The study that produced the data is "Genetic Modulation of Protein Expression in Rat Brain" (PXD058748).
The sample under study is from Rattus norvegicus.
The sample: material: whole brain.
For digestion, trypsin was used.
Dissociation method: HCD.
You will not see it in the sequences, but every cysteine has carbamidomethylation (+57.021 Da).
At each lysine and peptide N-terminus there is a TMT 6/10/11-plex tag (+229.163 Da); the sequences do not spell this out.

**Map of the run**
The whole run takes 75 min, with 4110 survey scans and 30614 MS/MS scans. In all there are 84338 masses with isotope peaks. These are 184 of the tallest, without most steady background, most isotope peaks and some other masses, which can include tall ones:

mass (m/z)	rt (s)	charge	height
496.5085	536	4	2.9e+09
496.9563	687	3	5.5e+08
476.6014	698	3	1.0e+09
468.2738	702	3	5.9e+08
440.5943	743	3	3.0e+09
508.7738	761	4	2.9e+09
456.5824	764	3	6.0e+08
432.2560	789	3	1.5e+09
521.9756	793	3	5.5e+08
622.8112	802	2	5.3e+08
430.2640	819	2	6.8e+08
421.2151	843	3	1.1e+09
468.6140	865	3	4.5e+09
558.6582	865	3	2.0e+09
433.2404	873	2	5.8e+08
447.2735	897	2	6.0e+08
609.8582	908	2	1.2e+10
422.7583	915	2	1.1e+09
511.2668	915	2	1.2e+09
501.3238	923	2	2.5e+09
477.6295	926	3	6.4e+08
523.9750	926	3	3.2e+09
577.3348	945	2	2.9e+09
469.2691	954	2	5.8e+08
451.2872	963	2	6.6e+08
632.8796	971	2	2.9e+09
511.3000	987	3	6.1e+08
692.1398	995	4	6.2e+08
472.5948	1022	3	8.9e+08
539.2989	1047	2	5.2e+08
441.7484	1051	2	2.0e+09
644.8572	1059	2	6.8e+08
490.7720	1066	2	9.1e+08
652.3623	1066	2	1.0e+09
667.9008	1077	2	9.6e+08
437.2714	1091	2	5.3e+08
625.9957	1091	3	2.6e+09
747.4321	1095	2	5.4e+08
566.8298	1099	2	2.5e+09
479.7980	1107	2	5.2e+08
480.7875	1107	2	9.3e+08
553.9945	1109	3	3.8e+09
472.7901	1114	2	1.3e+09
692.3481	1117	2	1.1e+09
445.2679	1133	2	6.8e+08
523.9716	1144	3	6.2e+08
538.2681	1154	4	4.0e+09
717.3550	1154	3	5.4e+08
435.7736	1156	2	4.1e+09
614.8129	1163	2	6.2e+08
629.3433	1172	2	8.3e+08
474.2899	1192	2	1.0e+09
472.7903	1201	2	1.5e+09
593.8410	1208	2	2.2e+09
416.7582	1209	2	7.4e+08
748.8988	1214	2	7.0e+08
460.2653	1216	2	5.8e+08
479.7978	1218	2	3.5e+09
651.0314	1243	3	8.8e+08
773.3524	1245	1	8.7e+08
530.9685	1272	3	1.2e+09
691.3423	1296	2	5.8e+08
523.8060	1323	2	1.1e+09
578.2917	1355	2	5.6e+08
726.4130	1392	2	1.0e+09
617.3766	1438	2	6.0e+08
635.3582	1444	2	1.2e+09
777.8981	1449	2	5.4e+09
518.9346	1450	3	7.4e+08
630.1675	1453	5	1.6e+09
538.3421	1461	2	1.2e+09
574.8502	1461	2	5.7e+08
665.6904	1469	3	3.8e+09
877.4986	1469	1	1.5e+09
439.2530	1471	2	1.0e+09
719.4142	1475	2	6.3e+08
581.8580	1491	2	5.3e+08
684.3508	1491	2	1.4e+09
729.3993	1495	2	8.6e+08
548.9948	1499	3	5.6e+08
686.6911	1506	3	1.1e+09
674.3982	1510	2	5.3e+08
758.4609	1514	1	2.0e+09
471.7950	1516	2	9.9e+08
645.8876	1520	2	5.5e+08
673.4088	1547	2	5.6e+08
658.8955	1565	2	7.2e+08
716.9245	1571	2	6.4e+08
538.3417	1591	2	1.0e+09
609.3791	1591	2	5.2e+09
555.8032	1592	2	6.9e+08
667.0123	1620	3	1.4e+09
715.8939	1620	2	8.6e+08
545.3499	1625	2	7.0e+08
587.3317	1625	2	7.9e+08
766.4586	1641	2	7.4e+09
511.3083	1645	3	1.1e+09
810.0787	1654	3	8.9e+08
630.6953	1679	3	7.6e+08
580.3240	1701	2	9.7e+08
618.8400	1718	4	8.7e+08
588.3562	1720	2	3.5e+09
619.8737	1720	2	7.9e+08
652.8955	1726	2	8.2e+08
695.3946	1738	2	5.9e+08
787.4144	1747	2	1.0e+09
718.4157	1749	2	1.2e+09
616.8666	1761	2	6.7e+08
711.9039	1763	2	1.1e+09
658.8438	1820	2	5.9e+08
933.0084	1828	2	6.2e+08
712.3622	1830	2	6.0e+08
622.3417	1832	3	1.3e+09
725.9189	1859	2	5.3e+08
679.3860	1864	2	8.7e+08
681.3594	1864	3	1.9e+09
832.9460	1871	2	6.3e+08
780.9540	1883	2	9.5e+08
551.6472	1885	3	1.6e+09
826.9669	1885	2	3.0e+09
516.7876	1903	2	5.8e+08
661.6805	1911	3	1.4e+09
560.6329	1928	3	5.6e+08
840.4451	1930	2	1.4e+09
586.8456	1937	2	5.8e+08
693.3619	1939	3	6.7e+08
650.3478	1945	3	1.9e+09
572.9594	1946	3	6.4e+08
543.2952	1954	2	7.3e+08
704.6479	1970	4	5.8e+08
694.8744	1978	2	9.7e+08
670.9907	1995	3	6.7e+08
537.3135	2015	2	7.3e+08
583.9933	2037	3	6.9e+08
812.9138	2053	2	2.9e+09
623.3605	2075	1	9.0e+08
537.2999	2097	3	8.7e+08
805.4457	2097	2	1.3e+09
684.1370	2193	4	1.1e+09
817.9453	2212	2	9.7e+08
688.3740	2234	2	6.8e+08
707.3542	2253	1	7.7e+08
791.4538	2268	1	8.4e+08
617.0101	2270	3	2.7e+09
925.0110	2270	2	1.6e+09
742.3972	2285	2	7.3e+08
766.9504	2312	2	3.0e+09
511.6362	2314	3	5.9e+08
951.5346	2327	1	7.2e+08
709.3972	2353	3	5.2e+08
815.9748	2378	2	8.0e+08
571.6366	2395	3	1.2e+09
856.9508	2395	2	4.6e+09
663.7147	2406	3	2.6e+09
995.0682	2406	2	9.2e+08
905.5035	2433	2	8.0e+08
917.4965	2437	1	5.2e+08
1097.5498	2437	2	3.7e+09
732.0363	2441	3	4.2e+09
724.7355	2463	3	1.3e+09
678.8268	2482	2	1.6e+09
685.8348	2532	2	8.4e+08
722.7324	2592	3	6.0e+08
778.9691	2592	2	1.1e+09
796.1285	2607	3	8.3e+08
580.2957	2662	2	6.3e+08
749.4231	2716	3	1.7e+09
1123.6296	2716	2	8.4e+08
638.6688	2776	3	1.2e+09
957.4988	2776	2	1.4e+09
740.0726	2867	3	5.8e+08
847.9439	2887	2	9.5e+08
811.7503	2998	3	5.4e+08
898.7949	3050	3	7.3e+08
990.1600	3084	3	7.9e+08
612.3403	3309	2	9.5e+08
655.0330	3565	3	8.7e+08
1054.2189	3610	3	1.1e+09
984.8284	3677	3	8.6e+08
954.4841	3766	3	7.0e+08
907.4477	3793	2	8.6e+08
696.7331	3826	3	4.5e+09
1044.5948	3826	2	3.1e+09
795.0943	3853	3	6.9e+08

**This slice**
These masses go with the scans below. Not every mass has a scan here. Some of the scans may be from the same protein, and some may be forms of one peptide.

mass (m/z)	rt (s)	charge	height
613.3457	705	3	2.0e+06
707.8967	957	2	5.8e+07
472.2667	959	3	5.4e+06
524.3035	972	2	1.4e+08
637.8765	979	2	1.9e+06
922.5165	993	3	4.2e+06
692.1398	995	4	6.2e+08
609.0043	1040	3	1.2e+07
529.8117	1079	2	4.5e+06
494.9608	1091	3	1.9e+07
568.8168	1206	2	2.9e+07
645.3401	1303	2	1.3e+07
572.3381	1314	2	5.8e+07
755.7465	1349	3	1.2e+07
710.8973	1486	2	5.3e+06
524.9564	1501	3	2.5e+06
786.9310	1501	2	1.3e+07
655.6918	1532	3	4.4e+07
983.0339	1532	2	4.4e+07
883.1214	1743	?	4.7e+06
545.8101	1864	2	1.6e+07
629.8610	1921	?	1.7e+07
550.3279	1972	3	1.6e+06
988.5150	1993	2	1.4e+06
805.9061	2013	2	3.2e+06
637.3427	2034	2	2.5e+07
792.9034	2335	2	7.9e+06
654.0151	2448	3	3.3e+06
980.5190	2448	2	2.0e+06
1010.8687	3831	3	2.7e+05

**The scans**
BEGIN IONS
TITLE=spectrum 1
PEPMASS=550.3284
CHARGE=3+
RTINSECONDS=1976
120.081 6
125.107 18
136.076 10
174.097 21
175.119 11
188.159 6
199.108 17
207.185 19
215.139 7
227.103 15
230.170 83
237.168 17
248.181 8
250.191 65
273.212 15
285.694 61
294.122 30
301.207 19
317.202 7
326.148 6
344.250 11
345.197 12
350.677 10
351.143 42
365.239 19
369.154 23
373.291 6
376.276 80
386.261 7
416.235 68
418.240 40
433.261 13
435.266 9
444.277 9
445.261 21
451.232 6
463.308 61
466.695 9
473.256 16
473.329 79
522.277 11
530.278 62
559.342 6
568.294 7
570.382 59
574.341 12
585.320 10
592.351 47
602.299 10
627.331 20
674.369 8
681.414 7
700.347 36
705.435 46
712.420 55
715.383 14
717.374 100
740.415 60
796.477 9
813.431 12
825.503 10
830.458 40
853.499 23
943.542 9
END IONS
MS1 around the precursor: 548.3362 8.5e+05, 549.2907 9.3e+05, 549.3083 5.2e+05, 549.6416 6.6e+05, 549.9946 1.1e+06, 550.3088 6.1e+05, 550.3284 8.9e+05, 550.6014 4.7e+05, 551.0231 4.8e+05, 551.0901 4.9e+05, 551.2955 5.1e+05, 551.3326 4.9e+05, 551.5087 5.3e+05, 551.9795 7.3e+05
Ions assigned: 376.276: y1 | 473.329: y2 | 237.168: y2²⁺ | 570.382: y3 | 285.694: y3²⁺ | 796.477: y5 | 345.197: b1 | 473.256: b2 | 530.278: b3 | 627.331: b4 | 740.415: b5 | 853.499: b6 | 681.414: y4-H2O | 317.202: a1 | 445.261: a2 | 712.420: a5 | 825.503: a6 | 230.170: tag ion
Best candidate: DQGPILPEPPK, 99%
From: Microtubule-associated protein 6 (Map6, Q63560)

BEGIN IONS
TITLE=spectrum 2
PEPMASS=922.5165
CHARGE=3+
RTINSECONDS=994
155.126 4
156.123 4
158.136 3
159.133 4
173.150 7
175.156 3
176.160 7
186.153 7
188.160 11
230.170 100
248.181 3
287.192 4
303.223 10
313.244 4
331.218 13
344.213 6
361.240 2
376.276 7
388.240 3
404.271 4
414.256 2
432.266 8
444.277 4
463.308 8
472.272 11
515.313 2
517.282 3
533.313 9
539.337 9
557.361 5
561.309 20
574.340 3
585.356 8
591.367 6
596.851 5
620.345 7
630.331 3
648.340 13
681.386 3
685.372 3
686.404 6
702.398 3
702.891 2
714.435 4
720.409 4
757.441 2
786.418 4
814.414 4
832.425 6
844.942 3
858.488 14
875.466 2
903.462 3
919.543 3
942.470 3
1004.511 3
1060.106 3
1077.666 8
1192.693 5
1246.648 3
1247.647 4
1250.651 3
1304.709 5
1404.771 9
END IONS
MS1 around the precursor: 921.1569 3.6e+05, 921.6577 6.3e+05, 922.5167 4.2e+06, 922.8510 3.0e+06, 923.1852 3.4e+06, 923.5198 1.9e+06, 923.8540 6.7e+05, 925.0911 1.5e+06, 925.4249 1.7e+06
Ions assigned: 376.276: y1 | 463.308: y2 | 591.367: y3 | 720.409: y4 | 1077.666: y5 | 539.337: y5²⁺ | 1192.693: y6 | 596.851: y6²⁺ | 1404.771: y8 | 702.891: y8²⁺ | 331.218: b1 | 432.266: b2 | 561.309: b3 | 648.340: b4 | 832.425: b6 | 903.462: b7 | 1004.511: b8 | 681.386: b9²⁺ | 844.942: b12²⁺ | 574.340: y3-NH3 | 702.398: y4-H2O | 414.256: b2-H2O | 630.331: b4-H2O | 814.414: b6-H2O | 303.223: a1 | 404.271: a2 | 533.313: a3 | 620.345: a4 | 875.466: a7 | 685.372: KPDD internal | 714.435: PSATK internal | 942.470: PDDKEQ internal | 230.170: tag ion
Best candidate: TTESPSATKPDDKEQSK, 99%
From: Microtubule-associated protein 6 (Map6, Q63560)

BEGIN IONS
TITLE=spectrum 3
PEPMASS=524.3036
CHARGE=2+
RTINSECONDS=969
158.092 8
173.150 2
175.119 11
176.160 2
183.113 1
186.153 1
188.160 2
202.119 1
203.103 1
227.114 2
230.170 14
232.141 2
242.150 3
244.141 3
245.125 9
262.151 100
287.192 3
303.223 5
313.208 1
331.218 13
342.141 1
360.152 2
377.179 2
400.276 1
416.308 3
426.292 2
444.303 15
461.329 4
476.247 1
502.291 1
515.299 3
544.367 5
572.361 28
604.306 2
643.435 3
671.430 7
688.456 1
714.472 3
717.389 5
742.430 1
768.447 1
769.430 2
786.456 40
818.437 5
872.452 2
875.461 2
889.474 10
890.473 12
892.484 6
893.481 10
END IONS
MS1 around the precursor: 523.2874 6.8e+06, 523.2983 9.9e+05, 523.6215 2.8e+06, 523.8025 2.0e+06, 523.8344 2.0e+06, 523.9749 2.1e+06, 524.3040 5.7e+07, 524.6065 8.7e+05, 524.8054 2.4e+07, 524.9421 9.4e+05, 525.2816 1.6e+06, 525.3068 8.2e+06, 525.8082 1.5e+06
Ions assigned: 175.119: y1 | 262.151: y2 | 377.179: y3 | 476.247: y4 | 604.306: y5 | 717.389: y6 | 331.218: b1 | 444.303: b2 | 572.361: b3 | 671.430: b4 | 786.456: b5 | 158.092: y1-NH3 | 244.141: y2-H2O | 245.125: y2-NH3 | 360.152: y3-NH3 | 426.292: b2-H2O | 768.447: b5-H2O | 769.430: b5-NH3 | 303.223: a1 | 416.308: a2 | 544.367: a3 | 643.435: a4 | 515.299: precursor-H2O²⁺ | 242.150: LQ internal | 230.170: tag ion
Best candidate: TLQVDSR, 99%
From: Protein bassoon (Bsn, O88778)

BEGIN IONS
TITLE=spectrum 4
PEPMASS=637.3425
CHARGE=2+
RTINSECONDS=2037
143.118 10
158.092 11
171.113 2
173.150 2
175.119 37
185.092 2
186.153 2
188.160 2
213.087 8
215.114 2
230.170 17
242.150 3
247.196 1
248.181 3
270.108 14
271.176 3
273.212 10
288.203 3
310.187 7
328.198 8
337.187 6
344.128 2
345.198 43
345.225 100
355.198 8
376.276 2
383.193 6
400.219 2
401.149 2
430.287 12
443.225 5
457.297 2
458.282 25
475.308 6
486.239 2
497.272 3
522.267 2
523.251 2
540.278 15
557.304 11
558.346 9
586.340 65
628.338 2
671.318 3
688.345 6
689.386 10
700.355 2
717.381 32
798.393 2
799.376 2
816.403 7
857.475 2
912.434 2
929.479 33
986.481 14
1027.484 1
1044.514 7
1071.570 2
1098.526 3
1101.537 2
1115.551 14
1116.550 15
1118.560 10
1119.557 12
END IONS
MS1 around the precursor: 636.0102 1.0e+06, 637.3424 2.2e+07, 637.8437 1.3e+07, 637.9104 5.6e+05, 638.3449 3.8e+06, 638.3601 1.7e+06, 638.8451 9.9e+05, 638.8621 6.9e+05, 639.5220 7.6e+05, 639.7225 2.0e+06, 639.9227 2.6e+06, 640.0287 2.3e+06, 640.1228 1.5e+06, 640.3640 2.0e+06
Ions assigned: 175.119: y1 | 288.203: y2 | 345.225: y3 | 557.304: y5 | 688.345: y6 | 816.403: y7 | 345.198: b1 | 458.282: b2 | 586.340: b3 | 717.381: b4 | 986.481: b7 | 158.092: y1-NH3 | 271.176: y2-NH3 | 328.198: y3-NH3 | 443.225: y4-NH3 | 540.278: y5-NH3 | 671.318: y6-NH3 | 798.393: y7-H2O | 799.376: y7-NH3 | 700.355: b4-NH3 | 912.434: b6-NH3 | 430.287: a2 | 558.346: a3 | 689.386: a4 | 628.338: precursor-H2O²⁺ | 143.118: GI-CO internal | 171.113: GI internal | 185.092: PD-CO internal | 213.087: PD internal | 242.150: IQ internal | 270.108: PDG internal | 344.128: MPD internal | 383.193: PDGI internal | 401.149: MPDG internal | 230.170: tag ion
Best candidate: DIQMPDGIR, 99%
From: Cytoplasmic dynein 1 heavy chain 1 (Dync1h1, P38650)

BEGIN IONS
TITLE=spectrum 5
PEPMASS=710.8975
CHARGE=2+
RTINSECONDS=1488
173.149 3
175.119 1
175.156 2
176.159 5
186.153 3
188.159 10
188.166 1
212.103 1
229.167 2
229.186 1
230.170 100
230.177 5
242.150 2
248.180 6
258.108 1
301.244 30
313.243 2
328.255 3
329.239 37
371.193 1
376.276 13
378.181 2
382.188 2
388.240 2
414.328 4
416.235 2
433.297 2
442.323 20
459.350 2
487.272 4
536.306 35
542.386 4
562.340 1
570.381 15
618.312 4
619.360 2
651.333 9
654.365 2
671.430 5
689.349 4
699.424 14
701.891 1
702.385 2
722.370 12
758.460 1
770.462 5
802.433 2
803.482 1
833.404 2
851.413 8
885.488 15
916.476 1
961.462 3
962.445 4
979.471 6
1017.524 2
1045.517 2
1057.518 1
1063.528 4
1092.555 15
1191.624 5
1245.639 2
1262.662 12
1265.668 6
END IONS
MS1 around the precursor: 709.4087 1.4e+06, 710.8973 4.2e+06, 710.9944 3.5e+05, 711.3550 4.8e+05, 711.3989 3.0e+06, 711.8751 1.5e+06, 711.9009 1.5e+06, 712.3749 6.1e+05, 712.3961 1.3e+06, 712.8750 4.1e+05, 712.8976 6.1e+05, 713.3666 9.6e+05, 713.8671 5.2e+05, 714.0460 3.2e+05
Ions assigned: 376.276: y1 | 619.360: y3 | 803.482: y5 | 416.235: b2 | 487.272: b3 | 618.312: b4 | 689.349: b5 | 802.433: b6 | 916.476: b7 | 1045.517: b8 | 388.240: a2 | 1017.524: a8 | 701.891: precursor-H2O²⁺ | 702.385: precursor-NH3²⁺ | 230.170: tag ion
Best candidate: GEAMALNEK, 90%
From: G protein-coupled receptor kinase 6 (Grk6, P97711) (or a close relative)

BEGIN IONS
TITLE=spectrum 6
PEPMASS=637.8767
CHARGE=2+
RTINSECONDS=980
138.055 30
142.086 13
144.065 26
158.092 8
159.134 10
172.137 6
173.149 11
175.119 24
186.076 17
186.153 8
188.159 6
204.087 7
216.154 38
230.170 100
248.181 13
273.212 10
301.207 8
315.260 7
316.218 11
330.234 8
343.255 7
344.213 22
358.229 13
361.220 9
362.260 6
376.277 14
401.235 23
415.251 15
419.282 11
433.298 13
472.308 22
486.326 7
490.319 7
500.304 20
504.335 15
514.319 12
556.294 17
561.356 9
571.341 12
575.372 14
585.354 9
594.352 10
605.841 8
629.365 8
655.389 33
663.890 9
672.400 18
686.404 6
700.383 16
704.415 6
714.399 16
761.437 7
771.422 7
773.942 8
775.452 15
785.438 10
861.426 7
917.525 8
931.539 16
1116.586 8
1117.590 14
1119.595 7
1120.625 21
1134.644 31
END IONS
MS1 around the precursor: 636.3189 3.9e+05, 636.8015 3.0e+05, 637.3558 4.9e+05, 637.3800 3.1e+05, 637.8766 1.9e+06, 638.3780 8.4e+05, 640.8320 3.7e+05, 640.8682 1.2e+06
Ions assigned: 376.277: y1 | 504.335: y2 | 575.372: y3 | 931.539: y6 | 344.213: b1 | 585.354: b3 | 700.383: b4 | 771.422: b5 | 486.326: y2-H2O | 316.218: a1 | 629.365: precursor-NH3²⁺ | 230.170: tag ion
Best candidate: NLQDAQK, 65%
From: Semaphorin-5A (Sema5a, D3ZTD8), if the peptide is right

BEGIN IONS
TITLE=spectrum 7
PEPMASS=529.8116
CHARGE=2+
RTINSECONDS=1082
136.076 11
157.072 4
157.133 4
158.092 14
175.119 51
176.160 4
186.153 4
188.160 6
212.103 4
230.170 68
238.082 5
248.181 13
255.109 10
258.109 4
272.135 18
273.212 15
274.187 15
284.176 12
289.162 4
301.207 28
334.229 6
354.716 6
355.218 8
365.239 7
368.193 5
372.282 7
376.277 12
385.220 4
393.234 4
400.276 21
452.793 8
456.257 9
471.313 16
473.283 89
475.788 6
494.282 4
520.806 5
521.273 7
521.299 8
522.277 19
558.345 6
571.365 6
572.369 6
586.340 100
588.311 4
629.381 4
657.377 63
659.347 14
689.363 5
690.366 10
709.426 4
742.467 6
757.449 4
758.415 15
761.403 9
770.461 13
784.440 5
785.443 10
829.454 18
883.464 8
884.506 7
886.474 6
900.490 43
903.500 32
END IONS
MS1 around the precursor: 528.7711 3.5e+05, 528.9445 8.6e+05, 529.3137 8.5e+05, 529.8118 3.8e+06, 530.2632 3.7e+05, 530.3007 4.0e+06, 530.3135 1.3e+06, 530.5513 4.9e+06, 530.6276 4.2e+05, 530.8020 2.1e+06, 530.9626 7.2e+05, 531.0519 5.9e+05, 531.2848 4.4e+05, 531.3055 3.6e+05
Ions assigned: 175.119: y1 | 289.162: y2 | 473.283: y4 | 588.311: y5 | 659.347: y6 | 758.415: y7 | 301.207: b1 | 400.276: b2 | 471.313: b3 | 586.340: b4 | 657.377: b5 | 770.461: b6 | 884.506: b7 | 158.092: y1-NH3 | 272.135: y2-NH3 | 385.220: y3-NH3 | 456.257: y4-NH3 | 273.212: a1 | 372.282: a2 | 558.345: a4 | 629.381: a5 | 742.467: a6 | 520.806: precursor-H2O²⁺ | 521.299: precursor-NH3²⁺ | 258.109: ADA internal | 230.170: tag ion
Best candidate: AVADALNR, 99%
From: Microtubule-associated protein 6 (Map6, Q63560)

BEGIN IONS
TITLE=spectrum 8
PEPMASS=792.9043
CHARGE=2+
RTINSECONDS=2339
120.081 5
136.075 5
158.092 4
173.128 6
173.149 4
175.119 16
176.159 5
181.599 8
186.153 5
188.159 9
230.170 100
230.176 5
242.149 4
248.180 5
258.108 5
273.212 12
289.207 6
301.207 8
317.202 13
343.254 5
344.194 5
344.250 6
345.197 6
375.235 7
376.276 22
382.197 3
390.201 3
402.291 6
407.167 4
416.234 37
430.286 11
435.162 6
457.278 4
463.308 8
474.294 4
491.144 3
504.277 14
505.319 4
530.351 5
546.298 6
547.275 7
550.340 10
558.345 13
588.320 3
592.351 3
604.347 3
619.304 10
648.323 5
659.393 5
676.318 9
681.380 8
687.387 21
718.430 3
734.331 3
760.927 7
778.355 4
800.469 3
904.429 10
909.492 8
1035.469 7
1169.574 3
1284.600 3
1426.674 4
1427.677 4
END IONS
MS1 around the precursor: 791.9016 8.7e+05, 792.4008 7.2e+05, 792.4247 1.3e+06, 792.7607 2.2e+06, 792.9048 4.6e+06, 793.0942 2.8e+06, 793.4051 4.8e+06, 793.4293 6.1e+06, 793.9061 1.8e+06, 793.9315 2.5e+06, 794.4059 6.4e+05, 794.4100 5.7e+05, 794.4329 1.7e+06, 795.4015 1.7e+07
Ions assigned: 376.276: y1 | 463.308: y2 | 550.340: y3 | 681.380: y4 | 909.492: y6 | 1169.574: y8 | 1284.600: y9 | 301.207: b1 | 416.234: b2 | 547.275: b3 | 676.318: b4 | 904.429: b6 | 1035.469: b7 | 273.212: a1 | 648.323: a4 | 491.144: DMED internal | 230.170: tag ion
Best candidate: ADMEDLMSSK, 99%
From: Myosin-10 (Myh10, Q9JLT0)

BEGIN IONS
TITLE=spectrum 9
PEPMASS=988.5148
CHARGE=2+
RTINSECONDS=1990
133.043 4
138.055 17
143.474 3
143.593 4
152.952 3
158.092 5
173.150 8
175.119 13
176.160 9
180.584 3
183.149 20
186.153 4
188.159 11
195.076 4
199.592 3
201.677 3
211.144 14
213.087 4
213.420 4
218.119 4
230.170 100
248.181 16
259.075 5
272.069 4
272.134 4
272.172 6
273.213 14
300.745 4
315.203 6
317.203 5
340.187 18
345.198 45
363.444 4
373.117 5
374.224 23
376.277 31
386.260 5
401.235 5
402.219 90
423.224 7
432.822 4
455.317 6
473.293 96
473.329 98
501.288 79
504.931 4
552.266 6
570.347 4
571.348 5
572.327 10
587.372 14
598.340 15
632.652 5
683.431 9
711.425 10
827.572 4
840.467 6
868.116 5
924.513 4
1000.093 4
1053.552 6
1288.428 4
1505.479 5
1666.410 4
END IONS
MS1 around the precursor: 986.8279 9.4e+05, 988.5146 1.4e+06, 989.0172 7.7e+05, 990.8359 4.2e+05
Ions assigned: 376.277: y1 | 473.329: y2 | 587.372: y3 | 345.198: b1 | 402.219: b2 | 501.288: b3 | 598.340: b4 | 711.425: b5 | 840.467: b6 | 455.317: y2-H2O | 570.347: y3-NH3 | 683.431: y4-NH3 | 317.203: a1 | 374.224: a2 | 473.293: a3 | 183.149: PL-CO internal | 211.144: PL internal | 340.187: PLE internal | 133.043: imm. C(cam) | 230.170: tag ion
Best candidate: DGVPLEM[Oxidation]ECINPK, 99%
From: Copine-2 (Cpne2, F1M1L9)

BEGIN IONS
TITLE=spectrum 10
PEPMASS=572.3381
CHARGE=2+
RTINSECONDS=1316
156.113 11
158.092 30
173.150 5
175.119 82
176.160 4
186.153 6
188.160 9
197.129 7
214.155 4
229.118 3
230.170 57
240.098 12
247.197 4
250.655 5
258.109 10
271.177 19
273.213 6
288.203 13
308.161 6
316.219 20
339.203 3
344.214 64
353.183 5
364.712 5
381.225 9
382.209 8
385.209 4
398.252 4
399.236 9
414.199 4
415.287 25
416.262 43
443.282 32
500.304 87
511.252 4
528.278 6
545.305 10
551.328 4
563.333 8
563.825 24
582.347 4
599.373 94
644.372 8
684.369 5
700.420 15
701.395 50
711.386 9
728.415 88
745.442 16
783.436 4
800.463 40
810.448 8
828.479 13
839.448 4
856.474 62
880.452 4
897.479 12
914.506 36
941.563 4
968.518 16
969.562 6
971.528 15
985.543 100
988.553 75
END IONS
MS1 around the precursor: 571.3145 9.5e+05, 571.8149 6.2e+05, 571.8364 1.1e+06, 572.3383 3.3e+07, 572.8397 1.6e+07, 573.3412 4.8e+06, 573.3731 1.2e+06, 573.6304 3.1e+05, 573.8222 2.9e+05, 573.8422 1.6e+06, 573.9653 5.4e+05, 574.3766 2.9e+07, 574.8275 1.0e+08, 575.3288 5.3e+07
Ions assigned: 175.119: y1 | 288.203: y2 | 416.262: y3 | 545.305: y4 | 644.372: y5 | 701.395: y6 | 800.463: y7 | 344.214: b1 | 443.282: b2 | 500.304: b3 | 599.373: b4 | 728.415: b5 | 856.474: b6 | 969.562: b7 | 158.092: y1-NH3 | 271.177: y2-NH3 | 398.252: y3-H2O | 399.236: y3-NH3 | 528.278: y4-NH3 | 684.369: y6-NH3 | 783.436: y7-NH3 | 582.347: b4-NH3 | 711.386: b5-NH3 | 839.448: b6-NH3 | 316.219: a1 | 415.287: a2 | 700.420: a5 | 828.479: a6 | 941.563: a7 | 563.333: precursor-H2O²⁺ | 563.825: precursor-NH3²⁺ | 229.118: VE internal | 240.098: EQ-H2O internal | 258.109: EQ internal | 385.209: VGVE internal | 414.199: GVEQ internal | 230.170: tag ion
Best candidate: NVGVEQLR, 99%
From: Phosphatidylglycerophosphatase and protein-tyrosine phosphatase 1 (Ptpmt1, P0C089)

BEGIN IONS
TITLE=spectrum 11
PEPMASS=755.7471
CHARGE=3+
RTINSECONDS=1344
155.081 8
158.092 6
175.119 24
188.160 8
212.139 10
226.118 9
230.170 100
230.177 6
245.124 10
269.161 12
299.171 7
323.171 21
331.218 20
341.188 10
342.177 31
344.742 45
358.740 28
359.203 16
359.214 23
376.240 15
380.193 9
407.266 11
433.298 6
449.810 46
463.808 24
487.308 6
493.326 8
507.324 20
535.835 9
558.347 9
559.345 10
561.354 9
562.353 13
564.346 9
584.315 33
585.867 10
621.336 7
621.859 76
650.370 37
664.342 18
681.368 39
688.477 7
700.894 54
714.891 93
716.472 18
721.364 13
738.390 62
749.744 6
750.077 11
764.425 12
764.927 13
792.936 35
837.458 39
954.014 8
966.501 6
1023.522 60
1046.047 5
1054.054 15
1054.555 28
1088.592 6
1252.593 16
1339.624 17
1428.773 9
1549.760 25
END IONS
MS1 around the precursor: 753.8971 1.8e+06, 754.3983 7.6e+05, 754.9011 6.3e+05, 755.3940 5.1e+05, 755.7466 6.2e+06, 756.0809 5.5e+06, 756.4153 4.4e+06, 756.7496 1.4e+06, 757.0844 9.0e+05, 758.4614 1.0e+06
Ions assigned: 175.119: y1 | 359.203: y3 | 584.315: y5 | 681.368: y6 | 341.188: y6²⁺ | 738.390: y7 | 837.458: y8 | 966.501: y9 | 1023.522: y10 | 1252.593: y13 | 1339.624: y14 | 1549.760: y16 | 359.214: b1 | 716.472: b2 | 358.740: b2²⁺ | 407.266: b3²⁺ | 463.808: b4²⁺ | 507.324: b5²⁺ | 535.835: b6²⁺ | 564.346: b7²⁺ | 621.859: b8²⁺ | 650.370: b9²⁺ | 1428.773: b10 | 714.891: b10²⁺ | 764.425: b11²⁺ | 792.936: b12²⁺ | 954.014: b15²⁺ | 158.092: y1-NH3 | 245.124: y2-NH3 | 342.177: y3-NH3 | 664.342: y6-NH3 | 721.364: y7-NH3 | 331.218: a1 | 688.477: a2 | 749.744: precursor-H2O³⁺ | 750.077: precursor-NH3³⁺ | 155.081: GP internal | 226.118: PQ internal | 323.171: PPQ internal | 380.193: GPPQ internal | 230.170: tag ion | 764.927: b11²⁺ 13C
Best candidate: EKPLSGGDGEVGPPQPSR, 99%
From: Protein bassoon (Bsn, O88778)

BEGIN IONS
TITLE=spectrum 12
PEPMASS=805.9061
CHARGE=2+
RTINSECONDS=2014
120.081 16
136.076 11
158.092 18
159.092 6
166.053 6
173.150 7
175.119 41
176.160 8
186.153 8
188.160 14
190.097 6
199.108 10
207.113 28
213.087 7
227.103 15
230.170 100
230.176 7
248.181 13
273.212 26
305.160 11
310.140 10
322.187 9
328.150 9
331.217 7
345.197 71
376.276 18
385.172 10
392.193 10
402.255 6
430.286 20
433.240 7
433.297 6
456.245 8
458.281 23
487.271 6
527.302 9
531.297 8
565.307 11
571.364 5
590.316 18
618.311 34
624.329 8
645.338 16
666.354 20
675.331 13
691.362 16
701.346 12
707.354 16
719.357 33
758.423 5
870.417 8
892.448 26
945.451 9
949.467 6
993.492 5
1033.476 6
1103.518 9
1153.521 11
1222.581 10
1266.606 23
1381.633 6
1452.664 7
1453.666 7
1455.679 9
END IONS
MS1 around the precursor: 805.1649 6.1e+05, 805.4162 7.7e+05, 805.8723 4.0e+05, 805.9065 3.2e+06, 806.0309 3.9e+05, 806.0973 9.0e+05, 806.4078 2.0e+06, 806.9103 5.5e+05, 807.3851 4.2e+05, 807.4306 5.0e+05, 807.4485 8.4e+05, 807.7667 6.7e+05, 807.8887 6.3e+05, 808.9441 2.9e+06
Ions assigned: 175.119: y1 | 322.187: y2 | 565.307: y5 | 666.354: y6 | 892.448: y8 | 993.492: y9 | 1153.521: y10 | 1266.606: y11 | 345.197: b1 | 458.281: b2 | 618.311: b3 | 719.357: b4 | 945.451: b6 | 1103.518: b8 | 158.092: y1-NH3 | 305.160: y2-NH3 | 392.193: y3-NH3 | 701.346: b4-H2O | 430.286: a2 | 590.316: a3 | 691.362: a4 | 199.108: TP internal | 227.103: PE internal | 310.140: TPE-H2O internal | 328.150: TPE internal | 385.172: PETG internal | 120.081: imm. F | 230.170: tag ion
Best candidate: DLCTPETGVSFR, 99%
From: Proto-oncogene tyrosine-protein kinase receptor Ret (Ret, G3V9H8)

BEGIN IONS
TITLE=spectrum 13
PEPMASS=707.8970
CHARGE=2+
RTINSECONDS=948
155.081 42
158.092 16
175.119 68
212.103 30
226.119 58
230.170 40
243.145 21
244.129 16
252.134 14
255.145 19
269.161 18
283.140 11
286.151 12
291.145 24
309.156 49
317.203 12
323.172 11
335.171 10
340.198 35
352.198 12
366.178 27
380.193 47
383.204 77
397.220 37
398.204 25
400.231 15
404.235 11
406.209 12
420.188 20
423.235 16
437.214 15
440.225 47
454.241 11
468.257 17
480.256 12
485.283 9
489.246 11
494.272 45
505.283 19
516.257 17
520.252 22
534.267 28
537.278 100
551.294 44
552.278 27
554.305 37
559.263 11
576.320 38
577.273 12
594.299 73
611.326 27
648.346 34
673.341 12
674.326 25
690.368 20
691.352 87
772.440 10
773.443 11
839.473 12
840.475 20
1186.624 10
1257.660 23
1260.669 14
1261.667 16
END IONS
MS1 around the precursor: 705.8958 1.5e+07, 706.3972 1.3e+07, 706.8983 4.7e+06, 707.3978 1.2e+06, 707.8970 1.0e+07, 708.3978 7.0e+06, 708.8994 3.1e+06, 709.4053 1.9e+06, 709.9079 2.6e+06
Ions assigned: 175.119: y1 | 485.283: y4 | 839.473: y8 | 317.203: b1 | 404.235: b2 | 505.283: b3 | 576.320: b4 | 772.440: b6 | 158.092: y1-NH3 | 468.257: y4-NH3 | 554.305: y5-H2O | 230.170: tag ion
Best candidate: SSTAPVASPNVR, 90%
From: Pyruvate carboxylase, mitochondrial (Pc, P52873)

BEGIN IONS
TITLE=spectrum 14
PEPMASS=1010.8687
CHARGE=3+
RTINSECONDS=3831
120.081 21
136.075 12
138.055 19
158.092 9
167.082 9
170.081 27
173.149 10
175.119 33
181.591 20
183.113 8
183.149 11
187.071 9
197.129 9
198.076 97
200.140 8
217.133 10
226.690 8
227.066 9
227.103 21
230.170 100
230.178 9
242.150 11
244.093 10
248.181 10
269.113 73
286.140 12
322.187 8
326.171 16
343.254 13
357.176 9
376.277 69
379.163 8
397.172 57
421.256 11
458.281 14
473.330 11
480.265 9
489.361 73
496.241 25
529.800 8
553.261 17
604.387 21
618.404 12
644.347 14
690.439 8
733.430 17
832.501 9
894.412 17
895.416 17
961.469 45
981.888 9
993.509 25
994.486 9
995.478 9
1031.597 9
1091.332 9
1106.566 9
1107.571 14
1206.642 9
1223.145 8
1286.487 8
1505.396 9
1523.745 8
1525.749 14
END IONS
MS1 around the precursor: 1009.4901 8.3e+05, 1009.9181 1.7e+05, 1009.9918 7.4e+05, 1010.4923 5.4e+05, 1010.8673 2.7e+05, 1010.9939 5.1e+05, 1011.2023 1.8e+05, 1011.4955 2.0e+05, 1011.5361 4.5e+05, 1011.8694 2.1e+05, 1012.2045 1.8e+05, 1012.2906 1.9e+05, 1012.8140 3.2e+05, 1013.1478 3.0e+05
Ions assigned: 376.277: y1 | 489.361: y2 | 618.404: y3 | 733.430: y4 | 832.501: y5 | 1031.597: y7 | 343.254: b1 | 458.281: b2 | 644.347: b4 | 961.469: b7 | 357.176: DLQ internal | 230.170: tag ion
Best candidate: LDGETTDLQDQIAELQAQVDELK, 90%
From: Myosin-10 (Myh10, Q9JLT0)

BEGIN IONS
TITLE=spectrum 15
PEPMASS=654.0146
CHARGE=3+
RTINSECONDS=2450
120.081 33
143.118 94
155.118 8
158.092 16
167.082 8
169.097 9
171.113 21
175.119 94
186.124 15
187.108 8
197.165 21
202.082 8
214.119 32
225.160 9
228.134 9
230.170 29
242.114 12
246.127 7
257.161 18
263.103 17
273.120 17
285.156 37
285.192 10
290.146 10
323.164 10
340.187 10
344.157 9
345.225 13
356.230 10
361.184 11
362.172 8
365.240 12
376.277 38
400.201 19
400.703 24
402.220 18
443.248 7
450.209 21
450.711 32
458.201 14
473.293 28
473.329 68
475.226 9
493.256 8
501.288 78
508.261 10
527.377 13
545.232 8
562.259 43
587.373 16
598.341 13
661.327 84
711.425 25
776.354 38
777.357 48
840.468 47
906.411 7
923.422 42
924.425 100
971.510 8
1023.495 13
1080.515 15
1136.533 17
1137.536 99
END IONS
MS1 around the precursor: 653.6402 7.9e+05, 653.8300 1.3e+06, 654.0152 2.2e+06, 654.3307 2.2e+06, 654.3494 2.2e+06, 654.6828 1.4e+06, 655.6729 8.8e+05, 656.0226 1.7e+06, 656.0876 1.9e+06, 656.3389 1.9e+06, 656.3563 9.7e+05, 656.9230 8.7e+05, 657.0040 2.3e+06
Compared with scan 9, this peptide measures about 15.99 Da lighter. The peaks in common include that scan's b2, b3, b4, b5, b6, y1, y2 and y3.
Ions assigned: 376.277: y1 | 473.329: y2 | 587.373: y3 | 402.220: b2 | 501.288: b3 | 598.341: b4 | 711.425: b5 | 840.468: b6 | 971.510: b7 | 473.293: a3 | 340.187: PLE internal | 230.170: tag ion
Best candidate: DGVPLEMECINPK, 99%
From: Copine-2 (Cpne2, F1M1L9)

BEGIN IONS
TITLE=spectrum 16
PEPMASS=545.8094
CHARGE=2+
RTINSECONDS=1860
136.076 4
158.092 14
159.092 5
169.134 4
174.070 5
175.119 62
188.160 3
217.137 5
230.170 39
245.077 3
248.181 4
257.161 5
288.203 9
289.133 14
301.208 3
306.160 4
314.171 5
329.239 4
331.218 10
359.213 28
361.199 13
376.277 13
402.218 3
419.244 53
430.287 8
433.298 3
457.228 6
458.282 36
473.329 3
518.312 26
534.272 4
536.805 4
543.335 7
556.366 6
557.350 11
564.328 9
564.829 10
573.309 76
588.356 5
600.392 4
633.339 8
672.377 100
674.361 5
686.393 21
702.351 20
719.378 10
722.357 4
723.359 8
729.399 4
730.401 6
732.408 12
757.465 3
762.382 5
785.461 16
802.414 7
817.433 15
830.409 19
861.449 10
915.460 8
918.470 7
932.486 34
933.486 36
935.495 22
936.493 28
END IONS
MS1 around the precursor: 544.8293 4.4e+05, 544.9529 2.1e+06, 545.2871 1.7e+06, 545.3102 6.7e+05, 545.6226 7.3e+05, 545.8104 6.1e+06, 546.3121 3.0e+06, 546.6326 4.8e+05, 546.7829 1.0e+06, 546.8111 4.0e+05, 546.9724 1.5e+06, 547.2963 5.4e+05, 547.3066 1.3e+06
Ions assigned: 175.119: y1 | 518.312: y4 | 633.339: y5 | 762.382: y6 | 329.239: b1 | 458.282: b2 | 573.309: b3 | 686.393: b4 | 817.433: b5 | 158.092: y1-NH3 | 257.161: y2-NH3 | 430.287: a2 | 536.805: precursor-H2O²⁺ | 230.170: tag ion
Best candidate: VEDIMVR, 99%
From: Chloride channel protein 2 (Clcn2, P35525) (or a close relative)

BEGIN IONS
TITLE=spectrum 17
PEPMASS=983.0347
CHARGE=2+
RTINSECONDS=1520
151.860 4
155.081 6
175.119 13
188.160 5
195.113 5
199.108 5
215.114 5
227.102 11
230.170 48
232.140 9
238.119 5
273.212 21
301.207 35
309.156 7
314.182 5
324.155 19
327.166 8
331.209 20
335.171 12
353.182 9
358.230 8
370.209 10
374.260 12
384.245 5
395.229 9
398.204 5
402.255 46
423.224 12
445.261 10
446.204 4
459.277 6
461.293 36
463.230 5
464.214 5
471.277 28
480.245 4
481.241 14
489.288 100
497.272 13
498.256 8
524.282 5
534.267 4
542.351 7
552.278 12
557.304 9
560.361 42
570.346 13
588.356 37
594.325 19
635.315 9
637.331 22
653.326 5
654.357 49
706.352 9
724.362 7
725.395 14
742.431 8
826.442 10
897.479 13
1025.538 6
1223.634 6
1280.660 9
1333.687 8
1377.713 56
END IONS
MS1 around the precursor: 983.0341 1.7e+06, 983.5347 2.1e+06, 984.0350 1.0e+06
Ions assigned: 175.119: y1 | 232.140: y2 | 331.209: y3 | 557.304: y5 | 654.357: y6 | 725.395: y7 | 826.442: y8 | 897.479: y9 | 1025.538: y10 | 1223.634: y12 | 1280.660: y13 | 1377.713: y14 | 301.207: b1 | 402.255: b2 | 489.288: b3 | 588.356: b4 | 742.431: b6 | 215.114: y2-NH3 | 314.182: y3-NH3 | 637.331: y6-NH3 | 384.245: b2-H2O | 471.277: b3-H2O | 570.346: b4-H2O | 273.212: a1 | 374.260: a2 | 461.293: a3 | 560.361: a4 | 155.081: PG internal | 195.113: PP internal | 199.108: PT internal | 227.102: PE internal | 309.156: PTQ-H2O internal | 324.155: PPE internal | 327.166: PTQ internal | 353.182: PGPT internal | 398.204: PTQA internal | 423.224: PPEV internal | 480.245: PPEVG internal | 481.241: PGPTQ internal | 552.278: PGPTQA internal | 230.170: tag ion
Best candidate: ATSVPGPTQATAPPEVGR, 99%
From: Protein bassoon (Bsn, O88778)

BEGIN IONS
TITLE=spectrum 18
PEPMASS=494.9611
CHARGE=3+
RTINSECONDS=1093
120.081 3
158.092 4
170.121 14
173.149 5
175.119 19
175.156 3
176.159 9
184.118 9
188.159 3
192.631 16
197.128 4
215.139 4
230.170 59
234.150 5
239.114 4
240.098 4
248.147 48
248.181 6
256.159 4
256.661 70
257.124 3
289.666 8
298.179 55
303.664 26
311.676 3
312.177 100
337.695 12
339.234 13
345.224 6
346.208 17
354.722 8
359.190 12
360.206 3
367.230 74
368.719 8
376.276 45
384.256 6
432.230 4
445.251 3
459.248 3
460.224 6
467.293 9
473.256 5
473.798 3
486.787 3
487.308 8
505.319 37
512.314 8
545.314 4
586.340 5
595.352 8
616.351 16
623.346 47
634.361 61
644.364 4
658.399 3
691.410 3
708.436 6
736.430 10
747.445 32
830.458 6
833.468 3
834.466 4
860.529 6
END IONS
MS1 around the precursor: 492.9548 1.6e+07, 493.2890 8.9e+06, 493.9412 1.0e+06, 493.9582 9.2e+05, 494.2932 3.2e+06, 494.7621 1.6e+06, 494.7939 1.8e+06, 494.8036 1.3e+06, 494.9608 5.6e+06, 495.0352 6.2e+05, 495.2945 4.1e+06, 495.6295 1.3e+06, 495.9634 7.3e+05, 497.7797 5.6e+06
Ions assigned: 376.276: y1 | 505.319: y2 | 634.361: y3 | 747.445: y4 | 860.529: y5 | 367.230: b1 | 184.118: b1²⁺ | 248.147: b2²⁺ | 623.346: b3 | 312.177: b3²⁺ | 736.430: b4 | 368.719: b4²⁺ | 487.308: y2-H2O | 616.351: y3-H2O | 303.664: b3-NH3²⁺ | 360.206: b4-NH3²⁺ | 339.234: a1 | 467.293: a2 | 595.352: a3 | 708.436: a4 | 257.124: QQ internal | 230.170: tag ion
Best candidate: HQQLLEEK, 99%
From: Myosin-10 (Myh10, Q9JLT0)

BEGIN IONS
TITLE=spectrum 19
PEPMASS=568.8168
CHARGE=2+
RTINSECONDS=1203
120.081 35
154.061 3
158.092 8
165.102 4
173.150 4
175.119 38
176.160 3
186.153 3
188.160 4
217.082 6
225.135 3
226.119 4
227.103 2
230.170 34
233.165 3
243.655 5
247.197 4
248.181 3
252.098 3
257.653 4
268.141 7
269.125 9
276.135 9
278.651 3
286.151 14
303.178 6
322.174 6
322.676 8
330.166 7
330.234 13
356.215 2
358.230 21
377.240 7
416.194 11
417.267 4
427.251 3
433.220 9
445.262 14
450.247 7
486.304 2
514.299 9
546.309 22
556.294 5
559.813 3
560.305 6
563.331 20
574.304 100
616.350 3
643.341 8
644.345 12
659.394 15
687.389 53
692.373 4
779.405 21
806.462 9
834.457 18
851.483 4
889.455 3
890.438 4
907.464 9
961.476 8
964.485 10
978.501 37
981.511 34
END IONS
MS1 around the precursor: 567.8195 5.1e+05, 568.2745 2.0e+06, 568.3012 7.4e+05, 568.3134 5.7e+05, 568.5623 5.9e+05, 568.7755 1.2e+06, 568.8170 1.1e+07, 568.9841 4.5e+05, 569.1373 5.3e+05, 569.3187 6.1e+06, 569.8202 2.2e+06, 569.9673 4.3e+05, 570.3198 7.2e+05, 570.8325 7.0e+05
Ions assigned: 175.119: y1 | 303.178: y2 | 450.247: y3 | 563.331: y4 | 692.373: y5 | 779.405: y6 | 358.230: b1 | 445.262: b2 | 574.304: b3 | 687.389: b4 | 834.457: b5 | 158.092: y1-NH3 | 286.151: y2-NH3 | 433.220: y3-NH3 | 427.251: b2-H2O | 556.294: b3-H2O | 330.234: a1 | 417.267: a2 | 546.309: a3 | 659.394: a4 | 806.462: a5 | 559.813: precursor-H2O²⁺ | 560.305: precursor-NH3²⁺ | 217.082: SE internal | 276.135: FQ internal | 330.166: SEI internal | 120.081: imm. F | 230.170: tag ion
Best candidate: QSEIFQR, 99%
From: Phosphoinositide phospholipase C (Plch2, A0A8I6GE85)

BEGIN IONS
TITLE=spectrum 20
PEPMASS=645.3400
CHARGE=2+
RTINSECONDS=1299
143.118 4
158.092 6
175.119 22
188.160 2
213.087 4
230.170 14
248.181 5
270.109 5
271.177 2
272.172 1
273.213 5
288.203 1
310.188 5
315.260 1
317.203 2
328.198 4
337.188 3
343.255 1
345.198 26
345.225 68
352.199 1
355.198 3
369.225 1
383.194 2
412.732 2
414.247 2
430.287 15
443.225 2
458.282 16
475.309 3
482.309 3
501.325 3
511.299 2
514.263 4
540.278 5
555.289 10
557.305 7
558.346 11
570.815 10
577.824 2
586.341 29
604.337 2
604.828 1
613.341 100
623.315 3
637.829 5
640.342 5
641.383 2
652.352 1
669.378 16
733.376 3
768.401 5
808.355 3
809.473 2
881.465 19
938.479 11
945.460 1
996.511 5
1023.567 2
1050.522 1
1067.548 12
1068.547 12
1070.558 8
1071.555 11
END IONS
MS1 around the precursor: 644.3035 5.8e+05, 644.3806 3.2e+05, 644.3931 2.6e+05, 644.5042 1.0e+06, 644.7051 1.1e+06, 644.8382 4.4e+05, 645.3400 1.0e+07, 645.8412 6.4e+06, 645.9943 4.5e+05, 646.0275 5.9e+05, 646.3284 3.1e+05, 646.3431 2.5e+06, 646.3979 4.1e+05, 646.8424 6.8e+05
Relative to scan 4, this peptide measures about 16.00 Da heavier. Recurring here: scan 4's b1, b2, b3, y1, y2, y3 and y5. Moved by the same mass: scan 4's b4 to 733.376.
Ions assigned: 175.119: y1 | 288.203: y2 | 345.225: y3 | 557.305: y5 | 345.198: b1 | 458.282: b2 | 586.341: b3 | 733.376: b4 | 945.460: b6 | 158.092: y1-NH3 | 271.177: y2-NH3 | 328.198: y3-NH3 | 443.225: y4-NH3 | 540.278: y5-NH3 | 640.342: y6-CH4SO | 768.401: y7-CH4SO | 669.378: b4-CH4SO | 938.479: b7-CH4SO | 317.203: a1 | 430.287: a2 | 558.346: a3 | 613.341: precursor-CH4SO²⁺ | 213.087: PD internal | 270.109: PDG internal | 383.194: PDGI internal | 230.170: tag ion
Best candidate: DIQM[Oxidation]PDGIR, 99%
From: Cytoplasmic dynein 1 heavy chain 1 (Dync1h1, P38650)

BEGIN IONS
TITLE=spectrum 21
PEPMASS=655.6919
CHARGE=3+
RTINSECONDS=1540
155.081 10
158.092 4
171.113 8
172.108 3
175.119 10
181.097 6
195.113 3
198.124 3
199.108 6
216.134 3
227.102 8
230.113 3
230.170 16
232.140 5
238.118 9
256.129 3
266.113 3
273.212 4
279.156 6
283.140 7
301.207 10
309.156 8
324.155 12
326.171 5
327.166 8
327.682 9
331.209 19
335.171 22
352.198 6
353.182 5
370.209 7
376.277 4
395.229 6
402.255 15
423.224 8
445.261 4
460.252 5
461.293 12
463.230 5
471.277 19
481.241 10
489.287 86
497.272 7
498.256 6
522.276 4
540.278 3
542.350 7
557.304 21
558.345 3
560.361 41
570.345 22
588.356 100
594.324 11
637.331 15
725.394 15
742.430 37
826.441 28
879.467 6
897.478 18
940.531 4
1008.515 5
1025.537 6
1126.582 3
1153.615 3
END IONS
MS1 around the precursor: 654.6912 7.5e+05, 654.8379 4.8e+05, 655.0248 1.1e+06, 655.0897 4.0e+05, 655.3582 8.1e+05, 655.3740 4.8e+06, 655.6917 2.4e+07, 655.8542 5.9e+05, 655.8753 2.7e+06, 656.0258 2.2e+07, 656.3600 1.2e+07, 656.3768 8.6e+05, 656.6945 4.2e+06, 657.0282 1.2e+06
Same neutral mass as scan 17, at another charge and at about the same time. Shared peaks include scan 17's y1, y2, y3, y5, y7, y8, y9 and y10.
Ions assigned: 175.119: y1 | 232.140: y2 | 331.209: y3 | 460.252: y4 | 557.304: y5 | 279.156: y5²⁺ | 327.682: y6²⁺ | 725.394: y7 | 826.441: y8 | 897.478: y9 | 1025.537: y10 | 1126.582: y11 | 301.207: b1 | 402.255: b2 | 489.287: b3 | 588.356: b4 | 742.430: b6 | 940.531: b8 | 158.092: y1-NH3 | 540.278: y5-NH3 | 637.331: y6-NH3 | 879.467: y9-H2O | 1008.515: y10-NH3 | 471.277: b3-H2O | 570.345: b4-H2O | 273.212: a1 | 461.293: a3 | 560.361: a4 | 155.081: PG internal | 171.113: PT-CO internal | 181.097: PT-H2O internal | 195.113: PP internal | 199.108: PT internal | 227.102: PE internal | 230.113: TQ internal | 238.118: GPT-H2O internal | 256.129: GPT internal | 309.156: PTQ-H2O internal | 324.155: PPE internal | 326.171: PEV internal | 327.166: PTQ internal | 353.182: PGPT internal | 423.224: PPEV internal | 481.241: PGPTQ internal | 230.170: tag ion
Best candidate: ATSVPGPTQATAPPEVGR, 99%
From: Protein bassoon (Bsn, O88778)

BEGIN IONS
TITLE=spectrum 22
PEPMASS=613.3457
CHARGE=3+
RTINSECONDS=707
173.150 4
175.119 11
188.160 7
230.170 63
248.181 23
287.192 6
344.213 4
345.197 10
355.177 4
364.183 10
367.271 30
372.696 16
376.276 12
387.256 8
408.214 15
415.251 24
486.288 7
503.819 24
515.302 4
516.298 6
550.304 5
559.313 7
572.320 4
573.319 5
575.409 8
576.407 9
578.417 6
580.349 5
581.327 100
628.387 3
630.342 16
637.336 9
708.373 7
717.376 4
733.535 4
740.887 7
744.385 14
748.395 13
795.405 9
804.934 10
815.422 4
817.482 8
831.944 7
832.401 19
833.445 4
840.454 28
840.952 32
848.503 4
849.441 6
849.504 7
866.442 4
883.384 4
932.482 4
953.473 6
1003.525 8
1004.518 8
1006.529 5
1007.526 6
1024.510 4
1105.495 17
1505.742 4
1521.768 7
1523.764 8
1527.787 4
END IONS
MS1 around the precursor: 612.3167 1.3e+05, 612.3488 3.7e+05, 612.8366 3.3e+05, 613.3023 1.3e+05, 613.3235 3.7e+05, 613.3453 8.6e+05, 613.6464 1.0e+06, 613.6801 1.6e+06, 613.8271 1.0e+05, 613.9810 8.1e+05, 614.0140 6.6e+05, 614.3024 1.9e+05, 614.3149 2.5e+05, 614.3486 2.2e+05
Ions assigned: 376.276: y1 | 733.535: y2 | 367.271: y2²⁺ | 503.819: y5²⁺ | 287.192: b1 | 344.213: b2 | 415.251: b3 | 486.288: b4 | 573.319: b5 | 630.342: b6 | 717.376: b7 | 832.401: b8 | 1105.495: b11 | 387.256: a3 | 230.170: tag ion
Best candidate: GGAASGSDSADKK, 99%
From: Peptidyl-prolyl cis-trans isomerase (Pin4, A0ABK0LY56)

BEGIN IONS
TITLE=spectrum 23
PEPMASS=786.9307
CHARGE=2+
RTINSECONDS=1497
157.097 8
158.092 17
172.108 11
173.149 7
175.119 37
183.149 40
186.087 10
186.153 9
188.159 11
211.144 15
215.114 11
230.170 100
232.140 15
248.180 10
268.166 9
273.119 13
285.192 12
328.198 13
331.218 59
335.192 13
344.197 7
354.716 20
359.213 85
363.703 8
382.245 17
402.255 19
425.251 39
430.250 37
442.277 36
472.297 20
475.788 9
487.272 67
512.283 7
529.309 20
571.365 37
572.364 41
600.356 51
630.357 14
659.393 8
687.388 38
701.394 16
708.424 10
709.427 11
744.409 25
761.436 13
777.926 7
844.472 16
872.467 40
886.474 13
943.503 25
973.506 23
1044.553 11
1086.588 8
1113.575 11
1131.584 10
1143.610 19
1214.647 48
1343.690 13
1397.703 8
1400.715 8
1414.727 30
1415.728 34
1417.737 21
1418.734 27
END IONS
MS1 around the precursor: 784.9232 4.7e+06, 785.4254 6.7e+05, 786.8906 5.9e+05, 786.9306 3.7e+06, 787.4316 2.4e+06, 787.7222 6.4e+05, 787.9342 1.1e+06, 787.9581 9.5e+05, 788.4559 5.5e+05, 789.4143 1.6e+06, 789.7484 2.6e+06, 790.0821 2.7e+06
Ions assigned: 175.119: y1 | 232.140: y2 | 442.277: y4 | 529.309: y5 | 630.357: y6 | 701.394: y7 | 886.474: y9 | 973.506: y10 | 1086.588: y11 | 1143.610: y12 | 1214.647: y13 | 359.213: b1 | 430.250: b2 | 487.272: b3 | 600.356: b4 | 687.388: b5 | 744.409: b6 | 872.467: b7 | 943.503: b8 | 1044.553: b9 | 1131.584: b10 | 158.092: y1-NH3 | 215.114: y2-NH3 | 328.198: y3-NH3 | 425.251: y4-NH3 | 512.283: y5-NH3 | 1113.575: b10-H2O | 331.218: a1 | 402.255: a2 | 572.364: a4 | 659.393: a5 | 844.472: a7 | 777.926: precursor-H2O²⁺ | 183.149: PL-CO internal | 186.087: GQ internal | 211.144: PL internal | 268.166: PLG internal | 273.119: SGQ internal | 230.170: tag ion
Best candidate: EAGLSGQATSPLGR, 99%
From: Atypical kinase COQ8A, mitochondrial (Coq8a, Q5BJQ0)

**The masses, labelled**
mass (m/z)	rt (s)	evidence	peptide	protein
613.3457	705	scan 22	GGAASGSDSADKK	Pin4
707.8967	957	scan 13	SSTAPVASPNVR	Pc
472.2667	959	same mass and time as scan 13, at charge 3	SSTAPVASPNVR	Pc
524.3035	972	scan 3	TLQVDSR	Bsn
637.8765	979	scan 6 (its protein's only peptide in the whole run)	NLQDAQK (uncertain)	Sema5a, if the peptide is right (rests on one peptide)
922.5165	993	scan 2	TTESPSATKPDDKEQSK	Map6
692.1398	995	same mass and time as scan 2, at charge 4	TTESPSATKPDDKEQSK	Map6
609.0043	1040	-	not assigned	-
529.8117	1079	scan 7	AVADALNR	Map6
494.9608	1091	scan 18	HQQLLEEK	Myh10
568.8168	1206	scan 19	QSEIFQR	Plch2
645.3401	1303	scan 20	DIQM[Oxidation]PDGIR	Dync1h1
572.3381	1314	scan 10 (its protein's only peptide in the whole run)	NVGVEQLR	Ptpmt1 (rests on one peptide)
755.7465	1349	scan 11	EKPLSGGDGEVGPPQPSR	Bsn
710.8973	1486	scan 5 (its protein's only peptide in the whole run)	GEAMALNEK	Grk6 (or a close relative) (rests on one peptide)
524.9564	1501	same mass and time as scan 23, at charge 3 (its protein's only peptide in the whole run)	EAGLSGQATSPLGR	Coq8a (rests on one peptide)
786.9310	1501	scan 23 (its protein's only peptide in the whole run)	EAGLSGQATSPLGR	Coq8a (rests on one peptide)
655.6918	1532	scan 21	ATSVPGPTQATAPPEVGR	Bsn
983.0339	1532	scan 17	ATSVPGPTQATAPPEVGR	Bsn
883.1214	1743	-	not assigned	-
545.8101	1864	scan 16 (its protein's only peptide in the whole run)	VEDIMVR	Clcn2 (or a close relative) (rests on one peptide)
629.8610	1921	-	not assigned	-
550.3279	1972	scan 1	DQGPILPEPPK	Map6
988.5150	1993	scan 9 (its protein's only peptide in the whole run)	DGVPLEM[Oxidation]ECINPK	Cpne2 (rests on one peptide)
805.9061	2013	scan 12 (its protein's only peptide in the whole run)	DLCTPETGVSFR	Ret (rests on one peptide)
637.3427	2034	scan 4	DIQMPDGIR	Dync1h1
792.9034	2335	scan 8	ADMEDLMSSK	Myh10
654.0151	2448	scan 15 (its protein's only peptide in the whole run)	DGVPLEMECINPK	Cpne2 (rests on one peptide)
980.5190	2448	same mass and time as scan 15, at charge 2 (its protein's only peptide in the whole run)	DGVPLEMECINPK	Cpne2 (rests on one peptide)
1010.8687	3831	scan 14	LDGETTDLQDQIAELQAQVDELK	Myh10

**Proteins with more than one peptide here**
- Scans 1, 2 and 7: 3 peptides of Microtubule-associated protein 6 (Map6, Q63560). These scans cover residues 455-462, 587-603 and 864-874 of its 952 residues.
- Scans 3, 11, 17 and 21: 3 peptides of Protein bassoon (Bsn, O88778). These scans cover residues 125-131, 281-298 and 1444-1461 of its 3938 residues.
- Scans 8, 14 and 18: 3 peptides of Myosin-10 (Myh10, Q9JLT0). These scans cover residues 882-889, 1060-1082 and 1511-1520 of its 1976 residues.